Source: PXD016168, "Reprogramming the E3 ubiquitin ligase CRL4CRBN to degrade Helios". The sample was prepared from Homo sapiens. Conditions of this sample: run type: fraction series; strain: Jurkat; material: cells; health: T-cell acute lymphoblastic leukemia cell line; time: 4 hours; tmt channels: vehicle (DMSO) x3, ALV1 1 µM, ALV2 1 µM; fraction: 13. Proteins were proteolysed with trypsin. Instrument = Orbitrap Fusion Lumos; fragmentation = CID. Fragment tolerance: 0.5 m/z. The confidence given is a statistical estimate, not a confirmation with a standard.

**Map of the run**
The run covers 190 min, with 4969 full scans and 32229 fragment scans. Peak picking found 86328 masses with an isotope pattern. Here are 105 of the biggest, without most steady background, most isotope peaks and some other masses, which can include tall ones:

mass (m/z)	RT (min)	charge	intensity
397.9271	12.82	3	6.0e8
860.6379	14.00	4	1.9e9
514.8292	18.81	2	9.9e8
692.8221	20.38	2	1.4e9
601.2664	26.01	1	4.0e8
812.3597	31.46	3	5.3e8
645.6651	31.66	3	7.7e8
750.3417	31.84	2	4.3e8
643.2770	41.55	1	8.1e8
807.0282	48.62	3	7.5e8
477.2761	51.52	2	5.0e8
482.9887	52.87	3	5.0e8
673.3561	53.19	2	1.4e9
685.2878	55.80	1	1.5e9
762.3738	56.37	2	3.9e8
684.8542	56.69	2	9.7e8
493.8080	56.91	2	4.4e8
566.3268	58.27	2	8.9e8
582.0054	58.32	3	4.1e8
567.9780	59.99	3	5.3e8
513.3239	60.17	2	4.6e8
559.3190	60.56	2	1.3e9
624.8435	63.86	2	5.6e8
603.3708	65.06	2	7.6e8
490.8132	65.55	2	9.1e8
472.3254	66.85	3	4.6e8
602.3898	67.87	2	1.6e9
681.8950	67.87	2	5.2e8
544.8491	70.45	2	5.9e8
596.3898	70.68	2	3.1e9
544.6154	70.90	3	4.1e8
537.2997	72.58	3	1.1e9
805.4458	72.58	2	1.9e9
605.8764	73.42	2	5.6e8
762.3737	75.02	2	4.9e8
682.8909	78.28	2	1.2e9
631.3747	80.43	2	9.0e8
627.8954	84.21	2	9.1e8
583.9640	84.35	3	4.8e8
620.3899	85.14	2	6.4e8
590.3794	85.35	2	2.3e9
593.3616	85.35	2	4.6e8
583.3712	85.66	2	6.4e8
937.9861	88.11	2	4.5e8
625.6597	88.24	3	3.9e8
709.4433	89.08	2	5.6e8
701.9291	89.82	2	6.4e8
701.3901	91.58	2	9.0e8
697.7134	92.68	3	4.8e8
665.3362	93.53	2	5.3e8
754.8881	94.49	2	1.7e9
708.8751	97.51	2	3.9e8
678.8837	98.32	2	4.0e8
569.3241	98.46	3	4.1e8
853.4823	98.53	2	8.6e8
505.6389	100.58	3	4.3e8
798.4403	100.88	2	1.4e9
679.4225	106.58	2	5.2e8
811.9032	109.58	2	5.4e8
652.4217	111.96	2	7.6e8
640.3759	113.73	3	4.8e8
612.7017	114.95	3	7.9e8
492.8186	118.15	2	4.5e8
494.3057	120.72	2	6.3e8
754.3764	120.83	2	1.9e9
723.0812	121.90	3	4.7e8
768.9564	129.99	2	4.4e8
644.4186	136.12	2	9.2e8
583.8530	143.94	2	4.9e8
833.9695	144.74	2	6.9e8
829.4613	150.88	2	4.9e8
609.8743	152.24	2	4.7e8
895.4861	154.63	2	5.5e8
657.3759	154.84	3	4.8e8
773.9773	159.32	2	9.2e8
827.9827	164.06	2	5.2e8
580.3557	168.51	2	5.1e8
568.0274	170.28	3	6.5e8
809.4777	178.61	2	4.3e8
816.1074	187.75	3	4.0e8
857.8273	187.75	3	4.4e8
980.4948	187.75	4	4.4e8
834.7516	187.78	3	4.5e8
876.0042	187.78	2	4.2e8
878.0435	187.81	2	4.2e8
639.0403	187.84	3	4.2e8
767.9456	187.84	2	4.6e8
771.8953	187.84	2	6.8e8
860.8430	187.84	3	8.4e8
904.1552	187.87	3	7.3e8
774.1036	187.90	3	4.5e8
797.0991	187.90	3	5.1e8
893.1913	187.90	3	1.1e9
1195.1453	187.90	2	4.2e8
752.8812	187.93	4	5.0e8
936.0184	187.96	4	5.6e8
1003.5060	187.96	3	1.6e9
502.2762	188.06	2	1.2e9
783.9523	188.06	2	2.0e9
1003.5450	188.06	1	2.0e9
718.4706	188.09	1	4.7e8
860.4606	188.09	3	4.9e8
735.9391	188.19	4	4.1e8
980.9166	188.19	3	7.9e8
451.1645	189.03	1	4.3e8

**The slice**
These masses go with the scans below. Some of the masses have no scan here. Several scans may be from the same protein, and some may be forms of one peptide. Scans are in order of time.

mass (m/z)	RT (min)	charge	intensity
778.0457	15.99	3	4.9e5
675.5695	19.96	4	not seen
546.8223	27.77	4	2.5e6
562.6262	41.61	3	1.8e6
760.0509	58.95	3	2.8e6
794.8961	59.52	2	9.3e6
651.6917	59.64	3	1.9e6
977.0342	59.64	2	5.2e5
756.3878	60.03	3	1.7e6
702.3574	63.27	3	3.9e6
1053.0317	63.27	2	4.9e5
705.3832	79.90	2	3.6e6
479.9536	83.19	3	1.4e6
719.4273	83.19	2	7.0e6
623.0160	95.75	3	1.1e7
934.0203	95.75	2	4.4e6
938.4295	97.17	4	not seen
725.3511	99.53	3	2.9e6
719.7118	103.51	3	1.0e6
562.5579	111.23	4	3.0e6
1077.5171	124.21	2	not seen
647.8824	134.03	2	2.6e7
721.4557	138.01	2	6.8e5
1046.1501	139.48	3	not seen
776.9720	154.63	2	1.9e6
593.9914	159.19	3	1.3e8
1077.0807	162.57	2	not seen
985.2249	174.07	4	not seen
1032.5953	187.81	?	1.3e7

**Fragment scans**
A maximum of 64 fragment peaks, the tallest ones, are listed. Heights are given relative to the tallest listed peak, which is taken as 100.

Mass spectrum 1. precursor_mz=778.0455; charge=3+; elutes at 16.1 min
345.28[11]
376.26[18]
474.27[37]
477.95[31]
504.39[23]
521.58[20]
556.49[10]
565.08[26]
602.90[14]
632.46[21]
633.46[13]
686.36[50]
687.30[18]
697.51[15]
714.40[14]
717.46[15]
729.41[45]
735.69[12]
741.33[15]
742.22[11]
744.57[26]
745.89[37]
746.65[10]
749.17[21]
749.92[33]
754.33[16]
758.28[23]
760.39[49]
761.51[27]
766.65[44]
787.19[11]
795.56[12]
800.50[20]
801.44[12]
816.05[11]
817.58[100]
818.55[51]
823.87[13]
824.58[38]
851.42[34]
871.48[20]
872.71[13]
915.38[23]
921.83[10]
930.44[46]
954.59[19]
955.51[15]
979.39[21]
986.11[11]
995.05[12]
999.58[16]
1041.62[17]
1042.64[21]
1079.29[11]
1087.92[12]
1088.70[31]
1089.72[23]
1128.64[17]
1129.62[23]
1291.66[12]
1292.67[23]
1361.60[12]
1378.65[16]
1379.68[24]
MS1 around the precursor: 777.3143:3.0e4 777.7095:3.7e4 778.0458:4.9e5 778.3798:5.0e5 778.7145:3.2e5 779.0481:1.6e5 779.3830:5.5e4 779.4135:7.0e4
What each peak is: y5 (817.58), y5 isotope (818.55), b4 (686.36), y4 (760.39), y14++ (930.44), y11++ (766.65), b2 (474.27), y6++ (477.95), y4 isotope (761.51), b8++ (565.08), y2 (504.39), y3 (632.46), b6 (871.48), y5-NH3 or b5 (800.50), y6 (954.59), b4 isotope (687.30), y1 (376.26), b8 (1128.64), y7 (1041.62), b10 (1378.65), b7 (999.58), y8++ (602.90), y12++ (823.87), b9 (1291.66), b12++ (787.19), b1 (345.28)
Proposed peptide: [TMT6plex]-DEPDNAQEYSHGQQQK[TMT6plex], almost certain

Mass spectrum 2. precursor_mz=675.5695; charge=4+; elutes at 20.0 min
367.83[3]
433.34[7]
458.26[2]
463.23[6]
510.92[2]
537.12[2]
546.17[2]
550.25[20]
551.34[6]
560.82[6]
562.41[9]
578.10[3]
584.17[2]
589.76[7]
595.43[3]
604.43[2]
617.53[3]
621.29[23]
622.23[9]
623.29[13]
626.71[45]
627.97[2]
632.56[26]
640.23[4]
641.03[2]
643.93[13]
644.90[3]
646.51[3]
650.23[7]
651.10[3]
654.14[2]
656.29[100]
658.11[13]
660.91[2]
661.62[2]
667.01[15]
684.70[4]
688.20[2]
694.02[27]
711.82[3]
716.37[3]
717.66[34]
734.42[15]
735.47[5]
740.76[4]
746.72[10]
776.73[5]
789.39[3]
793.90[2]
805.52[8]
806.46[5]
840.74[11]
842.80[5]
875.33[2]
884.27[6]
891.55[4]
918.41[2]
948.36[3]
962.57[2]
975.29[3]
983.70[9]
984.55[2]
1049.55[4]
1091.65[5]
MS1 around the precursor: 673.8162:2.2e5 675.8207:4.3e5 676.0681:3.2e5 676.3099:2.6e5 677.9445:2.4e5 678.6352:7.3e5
What each peak is: b16+++ (656.29), b18+++ (717.66), b17+++ (694.02), y12++ or b15+++ (632.56), y5 (621.29), y4 (550.25), y6 (734.42), y12-H2O++ (623.29), b13++ (840.74), b19+++ (746.72), b16++ (983.70), y5 isotope (622.23), y4 isotope (551.34), y3 (463.23), y6 isotope (735.47), y10 (1091.65), y6-H2O (716.37)
Proposed peptide: [TMT6plex]-NGQIHYDHQNDGASQALASC[Carbamidomethyl]QR, almost certain

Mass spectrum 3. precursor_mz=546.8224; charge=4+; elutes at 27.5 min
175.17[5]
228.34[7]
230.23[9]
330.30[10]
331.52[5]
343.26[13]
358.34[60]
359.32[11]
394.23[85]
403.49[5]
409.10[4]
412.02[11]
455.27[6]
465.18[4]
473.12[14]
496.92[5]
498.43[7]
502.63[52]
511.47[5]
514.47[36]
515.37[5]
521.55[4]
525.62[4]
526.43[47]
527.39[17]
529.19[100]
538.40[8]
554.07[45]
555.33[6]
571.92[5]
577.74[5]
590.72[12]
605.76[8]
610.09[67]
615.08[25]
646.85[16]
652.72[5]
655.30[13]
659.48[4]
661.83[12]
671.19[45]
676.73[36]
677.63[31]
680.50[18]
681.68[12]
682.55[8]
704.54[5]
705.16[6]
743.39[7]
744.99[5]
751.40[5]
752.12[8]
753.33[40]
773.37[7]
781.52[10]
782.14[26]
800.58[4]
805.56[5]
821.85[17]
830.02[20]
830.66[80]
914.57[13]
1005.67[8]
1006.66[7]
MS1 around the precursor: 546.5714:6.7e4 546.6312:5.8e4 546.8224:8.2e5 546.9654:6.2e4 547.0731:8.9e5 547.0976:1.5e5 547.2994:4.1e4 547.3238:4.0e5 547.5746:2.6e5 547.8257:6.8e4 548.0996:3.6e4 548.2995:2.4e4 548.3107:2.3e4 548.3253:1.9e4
What each peak is: y8+++ (394.23), y15+++ (610.09), b1 (358.34), y11+++ (502.63), b3 (526.43), b15+++ (671.19), y13+++ (554.07), y11++ (753.33), b13+++ (615.08), y13++ (830.02), b5 (680.50), b3 isotope (527.39), y3 (343.26), y9++ (655.30), y8++ (590.72), y7++ (412.02), b1 isotope (359.32), a1 (330.30), y12++ (781.52), b8 or b15++ (1005.67), a3 (498.43), y10++ (704.54), y1 (175.17), y7-NH3 (805.56)
Proposed peptide: [TMT6plex]-QPAPGPVEK[TMT6plex]PPREPAR, almost certain

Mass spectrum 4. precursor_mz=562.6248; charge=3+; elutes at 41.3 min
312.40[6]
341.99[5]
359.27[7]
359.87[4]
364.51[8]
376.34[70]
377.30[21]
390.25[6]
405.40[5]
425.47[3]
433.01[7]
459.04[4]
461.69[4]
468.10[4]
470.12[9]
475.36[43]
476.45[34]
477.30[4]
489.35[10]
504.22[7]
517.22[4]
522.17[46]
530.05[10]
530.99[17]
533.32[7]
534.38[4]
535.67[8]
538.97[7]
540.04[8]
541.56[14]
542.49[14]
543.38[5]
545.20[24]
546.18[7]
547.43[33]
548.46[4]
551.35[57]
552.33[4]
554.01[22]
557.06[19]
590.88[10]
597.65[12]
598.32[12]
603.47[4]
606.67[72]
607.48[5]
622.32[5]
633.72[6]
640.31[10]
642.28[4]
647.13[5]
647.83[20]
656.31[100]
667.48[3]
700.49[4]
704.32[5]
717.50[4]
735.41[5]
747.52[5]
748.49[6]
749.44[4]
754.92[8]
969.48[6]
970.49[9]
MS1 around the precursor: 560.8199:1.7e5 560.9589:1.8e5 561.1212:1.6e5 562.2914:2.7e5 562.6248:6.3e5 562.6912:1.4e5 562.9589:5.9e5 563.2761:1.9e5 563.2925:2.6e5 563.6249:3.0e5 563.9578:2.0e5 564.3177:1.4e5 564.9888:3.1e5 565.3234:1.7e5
What each peak is: b8++ (606.67), y1 (376.34), y2 (475.36), y1 isotope (377.30), b7++ (542.49), y8++ or b8-H2O++ (597.65), b6 (969.48), b4 (735.41), y3 (603.47), y4 (717.50)
Proposed peptide: [TMT6plex]-DFENSM[Oxidation]NQVK[TMT6plex], almost certain

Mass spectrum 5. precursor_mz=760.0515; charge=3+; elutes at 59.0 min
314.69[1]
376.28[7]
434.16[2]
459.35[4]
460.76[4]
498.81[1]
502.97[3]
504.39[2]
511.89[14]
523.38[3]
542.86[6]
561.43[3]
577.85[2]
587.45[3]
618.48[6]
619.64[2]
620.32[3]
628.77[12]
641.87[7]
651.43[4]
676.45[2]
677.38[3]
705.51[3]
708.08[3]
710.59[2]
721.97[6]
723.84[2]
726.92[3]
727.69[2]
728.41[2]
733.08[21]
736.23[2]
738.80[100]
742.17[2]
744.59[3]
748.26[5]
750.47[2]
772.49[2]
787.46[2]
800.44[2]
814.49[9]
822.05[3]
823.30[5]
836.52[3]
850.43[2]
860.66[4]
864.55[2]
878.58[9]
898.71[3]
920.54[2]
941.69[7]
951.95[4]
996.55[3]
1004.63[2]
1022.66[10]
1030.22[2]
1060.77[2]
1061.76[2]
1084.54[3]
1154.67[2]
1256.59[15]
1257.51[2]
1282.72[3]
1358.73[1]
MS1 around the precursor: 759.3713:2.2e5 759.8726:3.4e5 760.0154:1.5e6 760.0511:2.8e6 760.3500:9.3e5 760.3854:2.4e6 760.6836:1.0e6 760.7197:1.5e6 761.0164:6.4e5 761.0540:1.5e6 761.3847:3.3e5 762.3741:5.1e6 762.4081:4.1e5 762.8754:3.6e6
What each peak is: b12++ (878.58), b11++ (814.49), b8++ (641.87), y1 (376.28), b9++ (721.97), b13++ (951.95), y3 (651.43), b5++ (460.76), y6 (996.55), y2 (523.38), y10++ (744.59), y5 (836.52), b8 (1282.72), b5 (920.54), b7 (1154.67), y9 (1358.73)
Proposed peptide: [TMT6plex]-RLEYESFQC[Carbamidomethyl]GQQM[Oxidation]K[TMT6plex], almost certain

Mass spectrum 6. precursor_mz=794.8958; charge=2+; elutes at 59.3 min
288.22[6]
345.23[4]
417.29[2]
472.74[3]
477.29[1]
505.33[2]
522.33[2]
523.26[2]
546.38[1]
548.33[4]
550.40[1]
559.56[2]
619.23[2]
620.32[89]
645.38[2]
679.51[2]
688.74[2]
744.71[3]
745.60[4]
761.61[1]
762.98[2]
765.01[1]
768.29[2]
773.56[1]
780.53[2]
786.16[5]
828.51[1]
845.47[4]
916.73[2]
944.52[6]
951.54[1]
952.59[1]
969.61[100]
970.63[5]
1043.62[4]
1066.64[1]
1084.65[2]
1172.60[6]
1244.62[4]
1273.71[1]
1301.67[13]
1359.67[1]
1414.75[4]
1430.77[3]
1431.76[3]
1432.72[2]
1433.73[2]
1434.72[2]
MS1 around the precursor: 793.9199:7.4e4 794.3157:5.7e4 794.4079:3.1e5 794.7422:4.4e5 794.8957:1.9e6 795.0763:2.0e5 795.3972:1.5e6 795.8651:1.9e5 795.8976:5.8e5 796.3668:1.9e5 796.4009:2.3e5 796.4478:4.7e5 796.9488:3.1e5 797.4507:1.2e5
What each peak is: y8 (969.61), b3 (620.32), b9 (1301.67), b6 (944.52), b8 (1172.60), y2 (288.22), precursor-H2O++ (786.16), y8 isotope (970.63), b7 (1043.62), b10 (1414.75), y10 (1244.62), b5 (845.47), b1 (345.23), y5 (645.38), y3 (417.29), b2 (505.33), y4 (546.38), a2 (477.29), y9-H2O (1066.64)
Proposed peptide: [TMT6plex]-DC[Carbamidomethyl]DPQVVEEIR, almost certain

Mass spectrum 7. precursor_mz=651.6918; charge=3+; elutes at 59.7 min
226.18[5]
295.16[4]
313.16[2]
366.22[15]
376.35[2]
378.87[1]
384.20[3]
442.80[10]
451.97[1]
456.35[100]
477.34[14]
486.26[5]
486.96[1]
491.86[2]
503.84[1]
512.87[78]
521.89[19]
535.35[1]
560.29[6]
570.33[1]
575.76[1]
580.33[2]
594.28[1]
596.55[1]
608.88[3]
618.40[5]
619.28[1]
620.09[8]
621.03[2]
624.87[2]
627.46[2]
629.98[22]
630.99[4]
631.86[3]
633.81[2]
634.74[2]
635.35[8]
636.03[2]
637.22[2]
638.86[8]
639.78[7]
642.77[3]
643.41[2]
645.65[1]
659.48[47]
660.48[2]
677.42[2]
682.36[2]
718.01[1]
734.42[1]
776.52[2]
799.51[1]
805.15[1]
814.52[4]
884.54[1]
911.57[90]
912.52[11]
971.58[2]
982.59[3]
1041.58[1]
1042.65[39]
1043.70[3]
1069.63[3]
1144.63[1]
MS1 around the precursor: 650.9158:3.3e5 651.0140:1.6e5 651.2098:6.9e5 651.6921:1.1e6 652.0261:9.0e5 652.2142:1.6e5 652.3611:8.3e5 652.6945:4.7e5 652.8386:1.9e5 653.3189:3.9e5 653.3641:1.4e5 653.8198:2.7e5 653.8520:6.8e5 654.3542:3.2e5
What each peak is: y9++ (456.35), y9 (911.57), b9-H2O++ (512.87), b5 (659.48), b9 (1042.65), b9++ (521.89), b8-H2O++ (477.34), y9 isotope (912.52), b7++ (442.80), y13-H2O++ (638.86), b4 (560.29), y6 (618.40), y8 (814.52), y11 (1069.63), b9 isotope (1043.70), y10 (982.59), b5 isotope (660.48), y10++ (491.86), y6 isotope (619.28)
Proposed peptide: [TMT6plex]-SSGVVPQSAPPVPTASSR, highly likely

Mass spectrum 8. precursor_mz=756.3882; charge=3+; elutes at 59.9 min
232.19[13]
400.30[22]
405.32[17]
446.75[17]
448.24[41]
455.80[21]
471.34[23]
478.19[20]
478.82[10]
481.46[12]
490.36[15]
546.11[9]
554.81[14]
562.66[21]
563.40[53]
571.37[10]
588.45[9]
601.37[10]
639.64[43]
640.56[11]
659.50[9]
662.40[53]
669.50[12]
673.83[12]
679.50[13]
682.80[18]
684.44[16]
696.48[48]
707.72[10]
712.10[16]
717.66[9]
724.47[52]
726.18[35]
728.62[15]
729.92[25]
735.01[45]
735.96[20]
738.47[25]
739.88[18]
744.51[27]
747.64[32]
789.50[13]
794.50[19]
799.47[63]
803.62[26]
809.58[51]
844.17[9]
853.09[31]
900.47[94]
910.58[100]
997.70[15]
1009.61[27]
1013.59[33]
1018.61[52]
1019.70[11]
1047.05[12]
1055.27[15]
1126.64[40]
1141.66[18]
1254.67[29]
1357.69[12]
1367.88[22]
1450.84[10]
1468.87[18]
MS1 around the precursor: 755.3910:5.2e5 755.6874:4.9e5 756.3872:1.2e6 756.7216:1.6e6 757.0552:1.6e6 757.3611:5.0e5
What each peak is: b7 or b15++ (910.58), y8 (900.47), y7 (799.47), y6 (662.40), y5 (563.40), b17++ (1018.61), b6 (809.58), b5 (696.48), b12++ (735.01), y4 (448.24), b9 (1126.64), b12-H2O++ (726.18), y9 (1013.59), b14++ (853.09), b10 (1254.67), b17-H2O++ (1009.61), b13++ (803.62), y13++ (729.92), b3 (471.34), b11 (1367.88), y7++ (400.30), b13-H2O++ (794.50), y10 (1141.66), b12 (1468.87), b6++ (405.32), b11++ (684.44), b8 (997.70), y12++ or b5-NH3 (679.50), y2 (232.19), y12 (1357.69), b18++ (1047.05), y10++ (571.37), b12-H2O (1450.84), b14-H2O++ (844.17)
Proposed peptide: [TMT6plex]-PSGPQLTSEQLTHVDSEGR, almost certain

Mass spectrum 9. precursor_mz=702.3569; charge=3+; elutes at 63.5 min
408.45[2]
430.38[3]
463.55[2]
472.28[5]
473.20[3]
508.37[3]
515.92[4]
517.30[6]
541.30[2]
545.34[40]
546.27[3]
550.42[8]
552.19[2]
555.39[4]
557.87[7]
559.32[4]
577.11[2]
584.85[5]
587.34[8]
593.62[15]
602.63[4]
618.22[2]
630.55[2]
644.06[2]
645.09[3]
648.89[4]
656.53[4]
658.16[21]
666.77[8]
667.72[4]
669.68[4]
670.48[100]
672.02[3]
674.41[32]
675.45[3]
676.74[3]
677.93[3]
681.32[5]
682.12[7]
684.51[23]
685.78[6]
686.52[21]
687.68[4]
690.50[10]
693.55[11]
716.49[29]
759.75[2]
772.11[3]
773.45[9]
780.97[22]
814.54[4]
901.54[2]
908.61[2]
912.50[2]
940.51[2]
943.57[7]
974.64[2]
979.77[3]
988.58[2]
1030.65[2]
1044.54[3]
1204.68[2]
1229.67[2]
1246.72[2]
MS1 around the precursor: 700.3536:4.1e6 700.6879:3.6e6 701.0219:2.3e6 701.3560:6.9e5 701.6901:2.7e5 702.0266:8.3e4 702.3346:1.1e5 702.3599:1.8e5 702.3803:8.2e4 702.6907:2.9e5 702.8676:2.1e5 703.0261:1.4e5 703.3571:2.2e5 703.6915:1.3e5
What each peak is: y5 (545.34), y6 (674.41), b12++ (716.49), b13++ (780.97), b11-H2O++ (658.16), y7 (773.45), b9-H2O++ (550.42), b11++ (666.77), b7 (943.57), b3 (517.30), b9++ (559.32), b6 (814.54), y6 isotope (675.45), y5 isotope (546.27), b2 (430.38), y8 (901.54), b16++ (908.61), b8 (1030.65), b10 (1204.68), y9 (988.58)
Proposed peptide: [TMT6plex]-SLSPSLESSSQVEPGTDR, almost certain

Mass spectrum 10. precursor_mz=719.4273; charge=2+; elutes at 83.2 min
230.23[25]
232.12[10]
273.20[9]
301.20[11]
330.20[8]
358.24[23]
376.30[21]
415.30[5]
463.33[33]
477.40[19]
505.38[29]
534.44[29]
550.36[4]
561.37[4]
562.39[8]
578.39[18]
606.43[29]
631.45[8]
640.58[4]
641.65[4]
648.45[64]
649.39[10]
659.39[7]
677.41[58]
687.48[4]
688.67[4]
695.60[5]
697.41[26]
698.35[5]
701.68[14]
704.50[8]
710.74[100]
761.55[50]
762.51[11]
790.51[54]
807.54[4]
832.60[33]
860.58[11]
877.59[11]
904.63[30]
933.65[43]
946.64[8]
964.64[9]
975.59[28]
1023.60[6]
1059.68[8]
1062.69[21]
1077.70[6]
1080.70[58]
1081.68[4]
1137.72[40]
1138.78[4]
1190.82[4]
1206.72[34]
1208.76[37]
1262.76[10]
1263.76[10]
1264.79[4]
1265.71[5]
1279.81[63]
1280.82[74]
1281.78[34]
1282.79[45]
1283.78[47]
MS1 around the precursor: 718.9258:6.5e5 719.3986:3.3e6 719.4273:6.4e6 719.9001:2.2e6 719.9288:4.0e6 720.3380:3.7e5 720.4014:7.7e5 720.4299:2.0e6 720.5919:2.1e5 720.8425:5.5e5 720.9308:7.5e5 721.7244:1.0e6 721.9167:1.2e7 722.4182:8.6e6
What each peak is: precursor-H2O++ (710.74), y4 (648.45), y8 (1080.70), b5 (677.41), b6 (790.51), y5 (761.55), y7 (933.65), y9 (1137.72), y2 (463.33), y6 (832.60), b7 (904.63), b3 (505.38), y3 (534.44), b4 (606.43), b8 (975.59), b2 (358.24), b9 (1062.69), y1 (376.30), a3 (477.40), a4 (578.39), y5 isotope (762.51), b1 (301.20), y4 isotope (649.39), a1 (273.20), y4-NH3 (631.45), a2 (330.20), b5-H2O (659.39), y9 isotope (1138.78), y8 isotope (1081.68)
Proposed peptide: [TMT6plex]-AGFTALNASK[TMT6plex], almost certain

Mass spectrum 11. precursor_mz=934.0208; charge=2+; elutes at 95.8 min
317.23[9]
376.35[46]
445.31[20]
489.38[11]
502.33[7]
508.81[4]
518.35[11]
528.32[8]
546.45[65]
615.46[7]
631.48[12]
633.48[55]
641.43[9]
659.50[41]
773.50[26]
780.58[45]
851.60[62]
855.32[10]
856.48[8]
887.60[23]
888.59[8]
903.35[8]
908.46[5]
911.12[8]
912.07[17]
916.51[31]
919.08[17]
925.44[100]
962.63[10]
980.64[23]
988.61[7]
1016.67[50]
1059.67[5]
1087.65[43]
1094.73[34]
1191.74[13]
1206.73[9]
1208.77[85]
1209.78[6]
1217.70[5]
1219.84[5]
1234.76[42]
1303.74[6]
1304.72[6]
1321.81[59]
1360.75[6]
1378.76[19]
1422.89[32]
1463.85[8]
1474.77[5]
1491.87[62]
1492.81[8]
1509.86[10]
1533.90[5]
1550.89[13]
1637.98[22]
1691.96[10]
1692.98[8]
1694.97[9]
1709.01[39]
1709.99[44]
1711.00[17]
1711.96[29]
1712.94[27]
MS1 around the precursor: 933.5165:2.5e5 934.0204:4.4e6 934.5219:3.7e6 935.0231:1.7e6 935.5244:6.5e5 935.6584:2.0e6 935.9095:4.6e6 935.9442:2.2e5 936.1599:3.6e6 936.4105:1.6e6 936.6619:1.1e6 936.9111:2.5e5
What each peak is: precursor-H2O++ (925.44), y9 (1208.77), y3 or b3 (546.45), y6 (851.60), b12 (1491.87), y10 (1321.81), y4 (633.48), b7 (1016.67), y1 (376.35), y5 (780.58), b8 (1087.65), b9 (1234.76), b4 (659.50), y8 (1094.73), y11 (1422.89), b5 (773.50), y7 (980.64), b6 (887.60), b2 (445.31), b11 (1378.76), y9-NH3 (1191.74), y12 (1550.89), a4 (631.48), y2 (489.38), a3 (518.35), y7-H2O (962.63), b1 (317.23), b4-H2O (641.43), a9 (1206.73), b6 isotope (888.59), a12 (1463.85), b3-H2O (528.32), b12 isotope (1492.81), y4-H2O (615.46), a7 (988.61), b11-H2O (1360.75), y9 isotope (1209.78), b12-NH3 (1474.77), y12-NH3 (1533.90), a8 (1059.67), b9-NH3 (1217.70)
Proposed peptide: [TMT6plex]-SQTINNEAFSGIK[TMT6plex], almost certain

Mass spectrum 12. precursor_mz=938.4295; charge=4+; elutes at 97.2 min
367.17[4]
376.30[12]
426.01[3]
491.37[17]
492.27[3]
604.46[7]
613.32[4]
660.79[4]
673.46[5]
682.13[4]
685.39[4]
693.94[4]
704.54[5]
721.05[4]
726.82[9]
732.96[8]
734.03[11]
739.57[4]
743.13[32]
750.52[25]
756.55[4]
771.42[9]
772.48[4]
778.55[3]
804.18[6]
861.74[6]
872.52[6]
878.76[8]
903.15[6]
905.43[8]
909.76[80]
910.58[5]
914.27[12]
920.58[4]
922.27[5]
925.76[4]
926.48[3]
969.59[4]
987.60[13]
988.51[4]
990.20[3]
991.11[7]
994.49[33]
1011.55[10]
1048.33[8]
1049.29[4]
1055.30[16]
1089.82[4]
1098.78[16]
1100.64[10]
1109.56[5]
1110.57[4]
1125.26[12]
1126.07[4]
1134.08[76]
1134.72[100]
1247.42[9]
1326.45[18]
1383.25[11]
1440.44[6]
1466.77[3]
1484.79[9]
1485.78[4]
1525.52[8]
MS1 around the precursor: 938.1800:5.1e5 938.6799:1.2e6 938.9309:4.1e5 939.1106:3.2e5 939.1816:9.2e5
What each peak is: b21++ (1134.08), y11++ (743.13), b25++ (1326.45), y2 (491.37), b20++ (1098.78), y6 or b9-NH3 (987.60), precursor-H3PO4++++ (914.27), b21-H2O++ (1125.26), y1 (376.30), y7 (1100.64), y4 (771.42), y11 (1484.79), b23++ (1247.42), b29-H3PO4++ (1525.52), y3 (604.46), y5 (872.52), b27++ (1440.44), y4-H3PO4 (673.46), y4 isotope (772.48), y11 isotope (1485.78), y11-H3PO4++ (693.94), y6-H2O (969.59), b14++ (739.57), y12++ (778.55), y2 isotope (492.27), y11-H2O (1466.77), b7++ (426.01)
Proposed peptide: [TMT6plex]-GARPPAAGPGGDEDEDEEDTAPESALDTS[Phospho]LDK[TMT6plex], highly likely

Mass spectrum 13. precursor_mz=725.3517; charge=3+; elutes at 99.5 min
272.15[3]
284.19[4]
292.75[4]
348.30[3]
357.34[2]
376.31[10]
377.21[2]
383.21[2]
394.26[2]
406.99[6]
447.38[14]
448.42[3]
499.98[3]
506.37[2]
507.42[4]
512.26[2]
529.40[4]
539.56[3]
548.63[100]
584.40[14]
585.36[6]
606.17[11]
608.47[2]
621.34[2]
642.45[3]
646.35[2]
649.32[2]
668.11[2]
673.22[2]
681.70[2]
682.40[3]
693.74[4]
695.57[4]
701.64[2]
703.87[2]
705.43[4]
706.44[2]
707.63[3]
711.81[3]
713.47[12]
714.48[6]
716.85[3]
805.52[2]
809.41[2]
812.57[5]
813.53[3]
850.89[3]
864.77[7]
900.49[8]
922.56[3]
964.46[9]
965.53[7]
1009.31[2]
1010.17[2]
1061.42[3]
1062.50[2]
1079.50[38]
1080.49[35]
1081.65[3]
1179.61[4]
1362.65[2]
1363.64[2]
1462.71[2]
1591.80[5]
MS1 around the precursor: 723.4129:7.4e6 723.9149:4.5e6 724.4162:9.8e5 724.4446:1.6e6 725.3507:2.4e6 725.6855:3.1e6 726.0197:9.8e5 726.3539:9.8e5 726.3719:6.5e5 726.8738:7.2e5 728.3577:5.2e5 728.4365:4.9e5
What each peak is: y7++ (548.63), b7 (1079.50), y3 (584.40), y2 (447.38), y4 (713.47), y8++ (606.17), y1 (376.31), b6 (964.46), b6 isotope (965.53), y3 isotope (585.36), y4 isotope (714.48), y5++ (406.99), y5 (812.57), y3++ (292.75), b3 (705.43), y5 isotope (813.53), y2 isotope (448.42), y6++ (499.98), b7-H2O (1061.42), y1 isotope (377.21), b3 isotope (706.44), b9 (1362.65), b7-H2O isotope (1062.50)
Proposed peptide: [TMT6plex]-C[Carbamidomethyl]WESGDDPWVEHAK[TMT6plex], almost certain

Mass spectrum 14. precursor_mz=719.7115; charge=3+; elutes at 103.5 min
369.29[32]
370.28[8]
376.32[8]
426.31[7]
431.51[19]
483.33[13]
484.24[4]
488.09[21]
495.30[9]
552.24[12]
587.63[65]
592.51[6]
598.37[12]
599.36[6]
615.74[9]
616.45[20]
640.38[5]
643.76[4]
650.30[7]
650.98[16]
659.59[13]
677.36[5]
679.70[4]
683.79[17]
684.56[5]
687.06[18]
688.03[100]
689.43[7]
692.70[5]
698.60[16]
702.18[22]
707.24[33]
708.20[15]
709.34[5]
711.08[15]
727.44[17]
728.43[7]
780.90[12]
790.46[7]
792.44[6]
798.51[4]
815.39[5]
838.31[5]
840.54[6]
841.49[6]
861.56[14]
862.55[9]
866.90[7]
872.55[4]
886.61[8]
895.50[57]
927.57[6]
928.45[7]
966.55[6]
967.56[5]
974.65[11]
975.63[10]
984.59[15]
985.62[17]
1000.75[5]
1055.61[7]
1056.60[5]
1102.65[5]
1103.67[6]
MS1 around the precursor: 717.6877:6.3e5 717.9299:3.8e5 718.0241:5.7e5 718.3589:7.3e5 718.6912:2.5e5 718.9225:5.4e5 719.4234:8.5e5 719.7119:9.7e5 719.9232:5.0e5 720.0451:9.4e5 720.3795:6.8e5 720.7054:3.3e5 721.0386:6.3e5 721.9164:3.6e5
What each peak is: b9++ (587.63), b12-H2O++ (707.24), y3 (369.29), b6++ (431.51), y7 (727.44), y10 (984.59), b6 (861.56), b11++ (659.59), y5 (483.33), b13++ (780.90), y6 (598.37), b7 (974.65), b6 isotope (862.55), y3 isotope (370.28), b5 (790.46), y7 isotope (728.43), y11 (1055.61), y4 (426.31), y9 (927.57), y6 isotope (599.36), y12++ (592.51), y10-H2O (966.55), b8 (1102.65), b4 (677.36), y11 isotope (1056.60), y5 isotope (484.24)
Proposed peptide: [TMT6plex]-M[Oxidation]TQALALQAGSLEDGGPPR, almost certain

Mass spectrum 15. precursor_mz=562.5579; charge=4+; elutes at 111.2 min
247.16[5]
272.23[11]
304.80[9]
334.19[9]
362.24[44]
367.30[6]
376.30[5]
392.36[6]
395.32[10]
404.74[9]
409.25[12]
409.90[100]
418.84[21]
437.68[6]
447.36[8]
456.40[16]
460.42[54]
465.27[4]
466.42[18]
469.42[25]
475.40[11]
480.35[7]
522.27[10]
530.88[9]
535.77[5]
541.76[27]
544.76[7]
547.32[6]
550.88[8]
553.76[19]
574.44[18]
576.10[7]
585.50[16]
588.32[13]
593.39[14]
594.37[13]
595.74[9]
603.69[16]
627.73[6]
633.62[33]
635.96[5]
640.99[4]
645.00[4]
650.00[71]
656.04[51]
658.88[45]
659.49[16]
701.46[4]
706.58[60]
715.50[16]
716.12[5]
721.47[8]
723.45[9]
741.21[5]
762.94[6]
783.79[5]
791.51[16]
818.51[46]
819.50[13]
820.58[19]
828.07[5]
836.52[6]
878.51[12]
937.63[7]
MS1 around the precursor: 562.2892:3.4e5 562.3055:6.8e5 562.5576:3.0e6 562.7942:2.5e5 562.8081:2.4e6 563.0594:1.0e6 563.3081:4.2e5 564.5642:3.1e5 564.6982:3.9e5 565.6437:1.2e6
What each peak is: y7++ (409.90), b9-H2O++ (650.00), y12++ (706.58), y11++ (656.04), y7 (818.51), b9++ (658.88), b4++ (362.24), b6++ (469.42), b5++ (418.84), y14++ (820.58), y10++ (574.44), y8++ (466.42), b8-H2O++ (585.50), b10++ (715.50), y5 (593.39), y7 isotope (819.50), y3 (409.25), y2 (272.23), y4 (522.27), y9++ (530.88), b4 (723.45), b3++ (304.80), b7++ (550.88), y6 (721.47), b2 (480.35), b6 (937.63), y13++ (762.94), b1 (367.30), b5 (836.52), b12++ (828.07)
Proposed peptide: [TMT6plex]-HLQDLTYSEIPQALHPR, almost certain

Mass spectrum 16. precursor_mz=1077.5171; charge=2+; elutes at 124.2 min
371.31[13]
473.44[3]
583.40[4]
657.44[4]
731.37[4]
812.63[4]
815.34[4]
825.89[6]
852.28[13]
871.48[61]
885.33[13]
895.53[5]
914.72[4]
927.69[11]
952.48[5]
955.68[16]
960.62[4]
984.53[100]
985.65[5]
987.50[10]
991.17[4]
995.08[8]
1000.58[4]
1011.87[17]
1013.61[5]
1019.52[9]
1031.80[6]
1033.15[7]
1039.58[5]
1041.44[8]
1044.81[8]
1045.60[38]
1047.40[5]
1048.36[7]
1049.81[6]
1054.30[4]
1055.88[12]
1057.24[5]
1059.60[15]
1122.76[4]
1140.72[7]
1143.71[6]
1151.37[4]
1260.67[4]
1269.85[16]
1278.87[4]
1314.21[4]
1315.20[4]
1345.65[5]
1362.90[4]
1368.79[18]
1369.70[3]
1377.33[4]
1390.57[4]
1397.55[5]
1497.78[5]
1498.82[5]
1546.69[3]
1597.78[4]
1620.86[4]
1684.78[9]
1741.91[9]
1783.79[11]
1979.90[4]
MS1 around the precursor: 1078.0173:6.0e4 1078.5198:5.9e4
What each peak is: y17++ (984.53), y15++ (871.48), y12 (1368.79), y11 (1269.85), y3 (371.31), b8 (885.33), b16 (1783.79), b15 (1684.78), y15 (1741.91), y10 (1140.72), y13 (1497.78), y13 isotope (1498.82), y10-H2O (1122.76), b6 (657.44), y5 (583.40), b18 (1979.90), y12 isotope (1369.70)
Proposed peptide: GEPEPM[Oxidation]EVEEGELEIVPVR, almost certain

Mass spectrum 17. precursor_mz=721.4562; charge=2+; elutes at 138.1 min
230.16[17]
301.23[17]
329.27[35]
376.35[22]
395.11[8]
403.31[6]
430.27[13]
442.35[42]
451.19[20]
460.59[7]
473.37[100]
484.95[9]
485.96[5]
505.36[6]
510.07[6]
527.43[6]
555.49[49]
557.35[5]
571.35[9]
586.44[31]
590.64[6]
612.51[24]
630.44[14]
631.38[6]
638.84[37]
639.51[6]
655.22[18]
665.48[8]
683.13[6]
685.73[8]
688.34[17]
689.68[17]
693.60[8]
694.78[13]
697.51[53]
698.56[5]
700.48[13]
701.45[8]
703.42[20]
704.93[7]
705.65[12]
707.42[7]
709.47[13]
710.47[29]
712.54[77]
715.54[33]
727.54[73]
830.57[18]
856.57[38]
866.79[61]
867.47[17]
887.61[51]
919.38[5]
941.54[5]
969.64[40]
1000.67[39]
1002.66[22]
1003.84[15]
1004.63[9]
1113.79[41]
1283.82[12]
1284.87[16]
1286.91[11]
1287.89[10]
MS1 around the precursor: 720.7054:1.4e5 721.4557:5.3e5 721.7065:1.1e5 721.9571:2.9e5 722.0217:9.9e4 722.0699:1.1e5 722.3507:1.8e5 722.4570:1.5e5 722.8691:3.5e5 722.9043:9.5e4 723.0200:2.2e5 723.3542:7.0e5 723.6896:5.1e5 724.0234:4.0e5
What each peak is: y2 (473.37), precursor-H2O++ (712.54), b5 (727.54), y6 (887.61), b3 (555.49), b2 (442.35), y8 (1113.79), b7 (969.64), y7 (1000.67), b6 (856.57), b1 (329.27), y4 (715.54), y3 (586.44), b5-NH3 (710.47), b4 (612.51), y1 (376.35), y5 (830.57), a1 (301.23), b5-H2O (709.47), a3 (527.43), y8++ (557.35)
Proposed peptide: [TMT6plex]-VILGN[Deamidated]ELPK[TMT6plex], almost certain

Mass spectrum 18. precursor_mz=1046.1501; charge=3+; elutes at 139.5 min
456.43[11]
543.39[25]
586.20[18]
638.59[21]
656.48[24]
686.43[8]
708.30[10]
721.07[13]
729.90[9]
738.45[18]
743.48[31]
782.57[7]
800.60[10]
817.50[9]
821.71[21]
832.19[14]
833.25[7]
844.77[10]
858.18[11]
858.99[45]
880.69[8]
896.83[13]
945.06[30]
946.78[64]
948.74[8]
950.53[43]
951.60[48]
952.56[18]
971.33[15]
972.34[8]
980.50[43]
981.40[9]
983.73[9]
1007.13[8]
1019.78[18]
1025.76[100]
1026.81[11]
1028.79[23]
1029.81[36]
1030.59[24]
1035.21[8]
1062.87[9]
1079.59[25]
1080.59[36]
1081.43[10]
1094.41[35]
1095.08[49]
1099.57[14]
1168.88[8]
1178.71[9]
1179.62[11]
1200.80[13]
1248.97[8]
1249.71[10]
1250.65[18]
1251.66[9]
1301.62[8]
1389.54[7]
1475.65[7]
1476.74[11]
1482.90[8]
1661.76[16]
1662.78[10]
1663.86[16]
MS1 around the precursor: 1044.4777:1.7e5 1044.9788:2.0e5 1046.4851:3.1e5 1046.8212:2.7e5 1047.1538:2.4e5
What each peak is: y8 (950.53), b17++ (1029.81), b18++ (1094.41), y9 (1079.59), y6 (738.45), y15 (1661.76), y11 (1249.71), b13++ (844.77), y15 isotope (1662.78), y10 (1178.71), b9 (1301.62), y25++ (1389.54), b11 (1475.65)
Proposed peptide: [TMT6plex]-EHNSM[Oxidation]WASLSSPDAEAVEPDFSSIER, highly likely

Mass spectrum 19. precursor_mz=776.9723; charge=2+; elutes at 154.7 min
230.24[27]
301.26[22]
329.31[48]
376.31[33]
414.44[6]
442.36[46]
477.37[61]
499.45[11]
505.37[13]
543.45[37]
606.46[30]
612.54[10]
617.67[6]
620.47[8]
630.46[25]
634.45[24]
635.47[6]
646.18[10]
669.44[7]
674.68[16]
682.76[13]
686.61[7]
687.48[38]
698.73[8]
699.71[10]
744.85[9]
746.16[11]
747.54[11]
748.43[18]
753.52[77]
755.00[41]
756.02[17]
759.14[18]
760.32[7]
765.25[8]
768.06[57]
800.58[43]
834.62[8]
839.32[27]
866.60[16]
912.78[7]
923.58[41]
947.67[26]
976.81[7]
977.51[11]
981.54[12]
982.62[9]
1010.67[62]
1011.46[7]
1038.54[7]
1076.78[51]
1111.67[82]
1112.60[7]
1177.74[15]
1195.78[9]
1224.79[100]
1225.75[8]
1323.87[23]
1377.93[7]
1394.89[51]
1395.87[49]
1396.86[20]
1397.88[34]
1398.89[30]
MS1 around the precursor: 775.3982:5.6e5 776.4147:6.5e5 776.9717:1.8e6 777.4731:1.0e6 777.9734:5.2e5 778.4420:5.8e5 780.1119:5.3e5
What each peak is: y9 (1224.79), y8 (1111.67), y4 (753.52), y7 (1010.67), y2 (477.37), precursor-H2O++ (768.06), b8 (1076.78), b1 (329.31), b2 (442.36), b6 (800.58), y6 (923.58), b5 (687.48), b3 (543.45), y1 (376.31), y3 (606.46), b7 (947.67), b4 (630.46), a1 (301.26), y5 (866.60), b9 (1177.74), b4-H2O (612.54), y9 isotope (1225.75), b5-H2O (669.44), y8 isotope (1112.60), a2 (414.44)
Proposed peptide: [TMT6plex]-VLTSGIFETK[TMT6plex], almost certain

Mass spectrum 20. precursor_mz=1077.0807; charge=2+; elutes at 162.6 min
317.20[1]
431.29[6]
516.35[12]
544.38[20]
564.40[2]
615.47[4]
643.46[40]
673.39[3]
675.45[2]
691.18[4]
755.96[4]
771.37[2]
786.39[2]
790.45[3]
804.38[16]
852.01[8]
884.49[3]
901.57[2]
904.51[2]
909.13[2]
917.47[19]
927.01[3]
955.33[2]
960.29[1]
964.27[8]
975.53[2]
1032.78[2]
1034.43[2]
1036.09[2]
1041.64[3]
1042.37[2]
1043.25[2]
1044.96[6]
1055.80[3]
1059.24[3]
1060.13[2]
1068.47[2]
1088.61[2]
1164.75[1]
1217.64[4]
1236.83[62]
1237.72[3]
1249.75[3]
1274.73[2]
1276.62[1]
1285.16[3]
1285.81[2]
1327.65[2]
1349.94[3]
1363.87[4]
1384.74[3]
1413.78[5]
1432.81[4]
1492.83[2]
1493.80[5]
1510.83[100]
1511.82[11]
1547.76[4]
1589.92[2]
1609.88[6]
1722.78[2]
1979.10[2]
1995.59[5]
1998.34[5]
What each peak is: y13 (1510.83), b4 (643.46), b3 (544.38), a3 (516.35), y13 isotope (1511.82), y14 (1609.88), b2 (431.29), y13-NH3 (1493.80), y12 (1413.78), y13++ (755.96), a4 (615.47), b11 (1363.87), a12 (1432.81), y10 (1217.64), y6 (790.45), b10 (1249.75), y4 (564.40), y13-H2O (1492.83), b13 (1589.92), y9 (1088.61), y7 (904.51), b16 (1979.10)
Proposed peptide: [TMT6plex]-SNLVPPVELANPENQFR, almost certain

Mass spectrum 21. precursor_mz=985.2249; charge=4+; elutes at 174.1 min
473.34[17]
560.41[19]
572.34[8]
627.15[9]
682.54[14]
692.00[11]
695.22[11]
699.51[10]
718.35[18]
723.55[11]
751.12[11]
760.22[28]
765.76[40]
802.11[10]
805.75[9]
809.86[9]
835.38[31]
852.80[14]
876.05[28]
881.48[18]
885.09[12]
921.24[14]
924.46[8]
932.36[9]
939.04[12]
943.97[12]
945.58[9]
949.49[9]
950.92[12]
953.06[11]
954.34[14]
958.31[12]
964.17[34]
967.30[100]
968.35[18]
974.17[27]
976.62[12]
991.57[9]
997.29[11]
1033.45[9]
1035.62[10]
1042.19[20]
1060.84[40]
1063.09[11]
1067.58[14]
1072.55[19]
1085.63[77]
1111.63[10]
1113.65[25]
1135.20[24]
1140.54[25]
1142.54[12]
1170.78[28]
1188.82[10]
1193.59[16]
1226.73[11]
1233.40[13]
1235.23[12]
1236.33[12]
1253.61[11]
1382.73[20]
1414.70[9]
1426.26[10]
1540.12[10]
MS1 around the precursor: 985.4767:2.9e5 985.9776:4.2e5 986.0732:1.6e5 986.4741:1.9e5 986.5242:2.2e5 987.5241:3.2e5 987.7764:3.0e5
What each peak is: y16++ (1085.63), b14++ (835.38), b15-H2O++ (876.05), y18++ (1170.78), b9 (1140.54), y17++ (1135.20), y15++ (1042.19), b11 (1382.73), y3 (560.41), b5 (718.35), b6 (881.48), b2 (473.34), y19++ (1235.23), b15++ (885.09), b10 (1253.61), y4 (723.55), b24++ (1426.26)
Proposed peptide: [TMT6plex]-DQGSTYSGDLESEAVSTPHSWEEELNHYALK[TMT6plex], almost certain

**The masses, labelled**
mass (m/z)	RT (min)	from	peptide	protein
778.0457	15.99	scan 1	[TMT6plex]-DEPDNAQEYSHGQQQK[TMT6plex]	ZMYM4
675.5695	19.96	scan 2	[TMT6plex]-NGQIHYDHQNDGASQALASC[Carbamidomethyl]QR	LMAN1
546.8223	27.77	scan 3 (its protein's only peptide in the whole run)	[TMT6plex]-QPAPGPVEK[TMT6plex]PPREPAR	TERF2 (rests on one peptide)
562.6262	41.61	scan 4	[TMT6plex]-DFENSM[Oxidation]NQVK[TMT6plex]	ECI2
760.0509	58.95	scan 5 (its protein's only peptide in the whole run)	[TMT6plex]-RLEYESFQC[Carbamidomethyl]GQQM[Oxidation]K[TMT6plex]	GOLM2 (rests on one peptide)
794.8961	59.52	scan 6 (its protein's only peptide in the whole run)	[TMT6plex]-DC[Carbamidomethyl]DPQVVEEIR	MND1 (rests on one peptide)
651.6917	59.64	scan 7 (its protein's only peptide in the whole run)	[TMT6plex]-SSGVVPQSAPPVPTASSR	ETV3 (rests on one peptide)
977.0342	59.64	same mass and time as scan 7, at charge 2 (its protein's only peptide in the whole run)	[TMT6plex]-SSGVVPQSAPPVPTASSR	ETV3 (rests on one peptide)
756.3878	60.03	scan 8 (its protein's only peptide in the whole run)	[TMT6plex]-PSGPQLTSEQLTHVDSEGR	MOCS1 (rests on one peptide)
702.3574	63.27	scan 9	[TMT6plex]-SLSPSLESSSQVEPGTDR	ECI2
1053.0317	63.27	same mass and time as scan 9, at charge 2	[TMT6plex]-SLSPSLESSSQVEPGTDR	ECI2
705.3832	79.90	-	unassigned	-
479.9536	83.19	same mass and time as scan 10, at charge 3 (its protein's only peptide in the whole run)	[TMT6plex]-AGFTALNASK[TMT6plex]	UBN1 (rests on one peptide)
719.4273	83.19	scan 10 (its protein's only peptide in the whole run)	[TMT6plex]-AGFTALNASK[TMT6plex]	UBN1 (rests on one peptide)
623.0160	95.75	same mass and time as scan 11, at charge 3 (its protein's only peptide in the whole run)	[TMT6plex]-SQTINNEAFSGIK[TMT6plex]	TDRD3 (or a close relative) (rests on one peptide)
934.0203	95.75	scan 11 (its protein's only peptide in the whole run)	[TMT6plex]-SQTINNEAFSGIK[TMT6plex]	TDRD3 (or a close relative) (rests on one peptide)
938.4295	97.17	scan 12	[TMT6plex]-GARPPAAGPGGDEDEDEEDTAPESALDTS[Phospho]LDK[TMT6plex]	INF2
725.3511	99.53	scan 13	[TMT6plex]-C[Carbamidomethyl]WESGDDPWVEHAK[TMT6plex]	BIRC2
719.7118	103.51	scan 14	[TMT6plex]-M[Oxidation]TQALALQAGSLEDGGPPR	PPFIA3
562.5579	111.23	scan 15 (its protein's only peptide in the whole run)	[TMT6plex]-HLQDLTYSEIPQALHPR	SZT2 (rests on one peptide)
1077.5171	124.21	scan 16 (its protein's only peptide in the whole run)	GEPEPM[Oxidation]EVEEGELEIVPVR	NCBP3 (rests on one peptide)
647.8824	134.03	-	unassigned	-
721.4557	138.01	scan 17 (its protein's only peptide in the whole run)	[TMT6plex]-VILGN[Deamidated]ELPK[TMT6plex]	PSMB9 (rests on one peptide)
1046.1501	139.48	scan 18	[TMT6plex]-EHNSM[Oxidation]WASLSSPDAEAVEPDFSSIER	INF2
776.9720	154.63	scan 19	[TMT6plex]-VLTSGIFETK[TMT6plex]	GNAS
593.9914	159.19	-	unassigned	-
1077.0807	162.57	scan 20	[TMT6plex]-SNLVPPVELANPENQFR	GNAS
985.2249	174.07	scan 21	[TMT6plex]-DQGSTYSGDLESEAVSTPHSWEEELNHYALK[TMT6plex]	ZMYM4
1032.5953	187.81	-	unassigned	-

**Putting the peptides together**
- Scans 1 and 21: 2 peptides of Zinc finger MYM-type protein 4 (ZMYM4, Q5VZL5). These scans cover residues 274-289 and 1085-1115 of its 1548 residues.
- Scans 4 and 9: 2 peptides of Enoyl-CoA delta isomerase 2 (ECI2, O75521). These scans cover residues 42-51 and 117-134 of its 394 residues.
- Scans 12 and 18: 2 peptides of Inverted formin-2 (INF2, Q27J81). These scans cover residues 579-604 and 1160-1191 of its 1249 residues.
- Scans 19 and 20: 2 peptides of Guanine nucleotide-binding protein G(s) subunit alpha isoforms short (GNAS, P63092). These scans cover residues 111-127 and 202-211 of its 394 residues.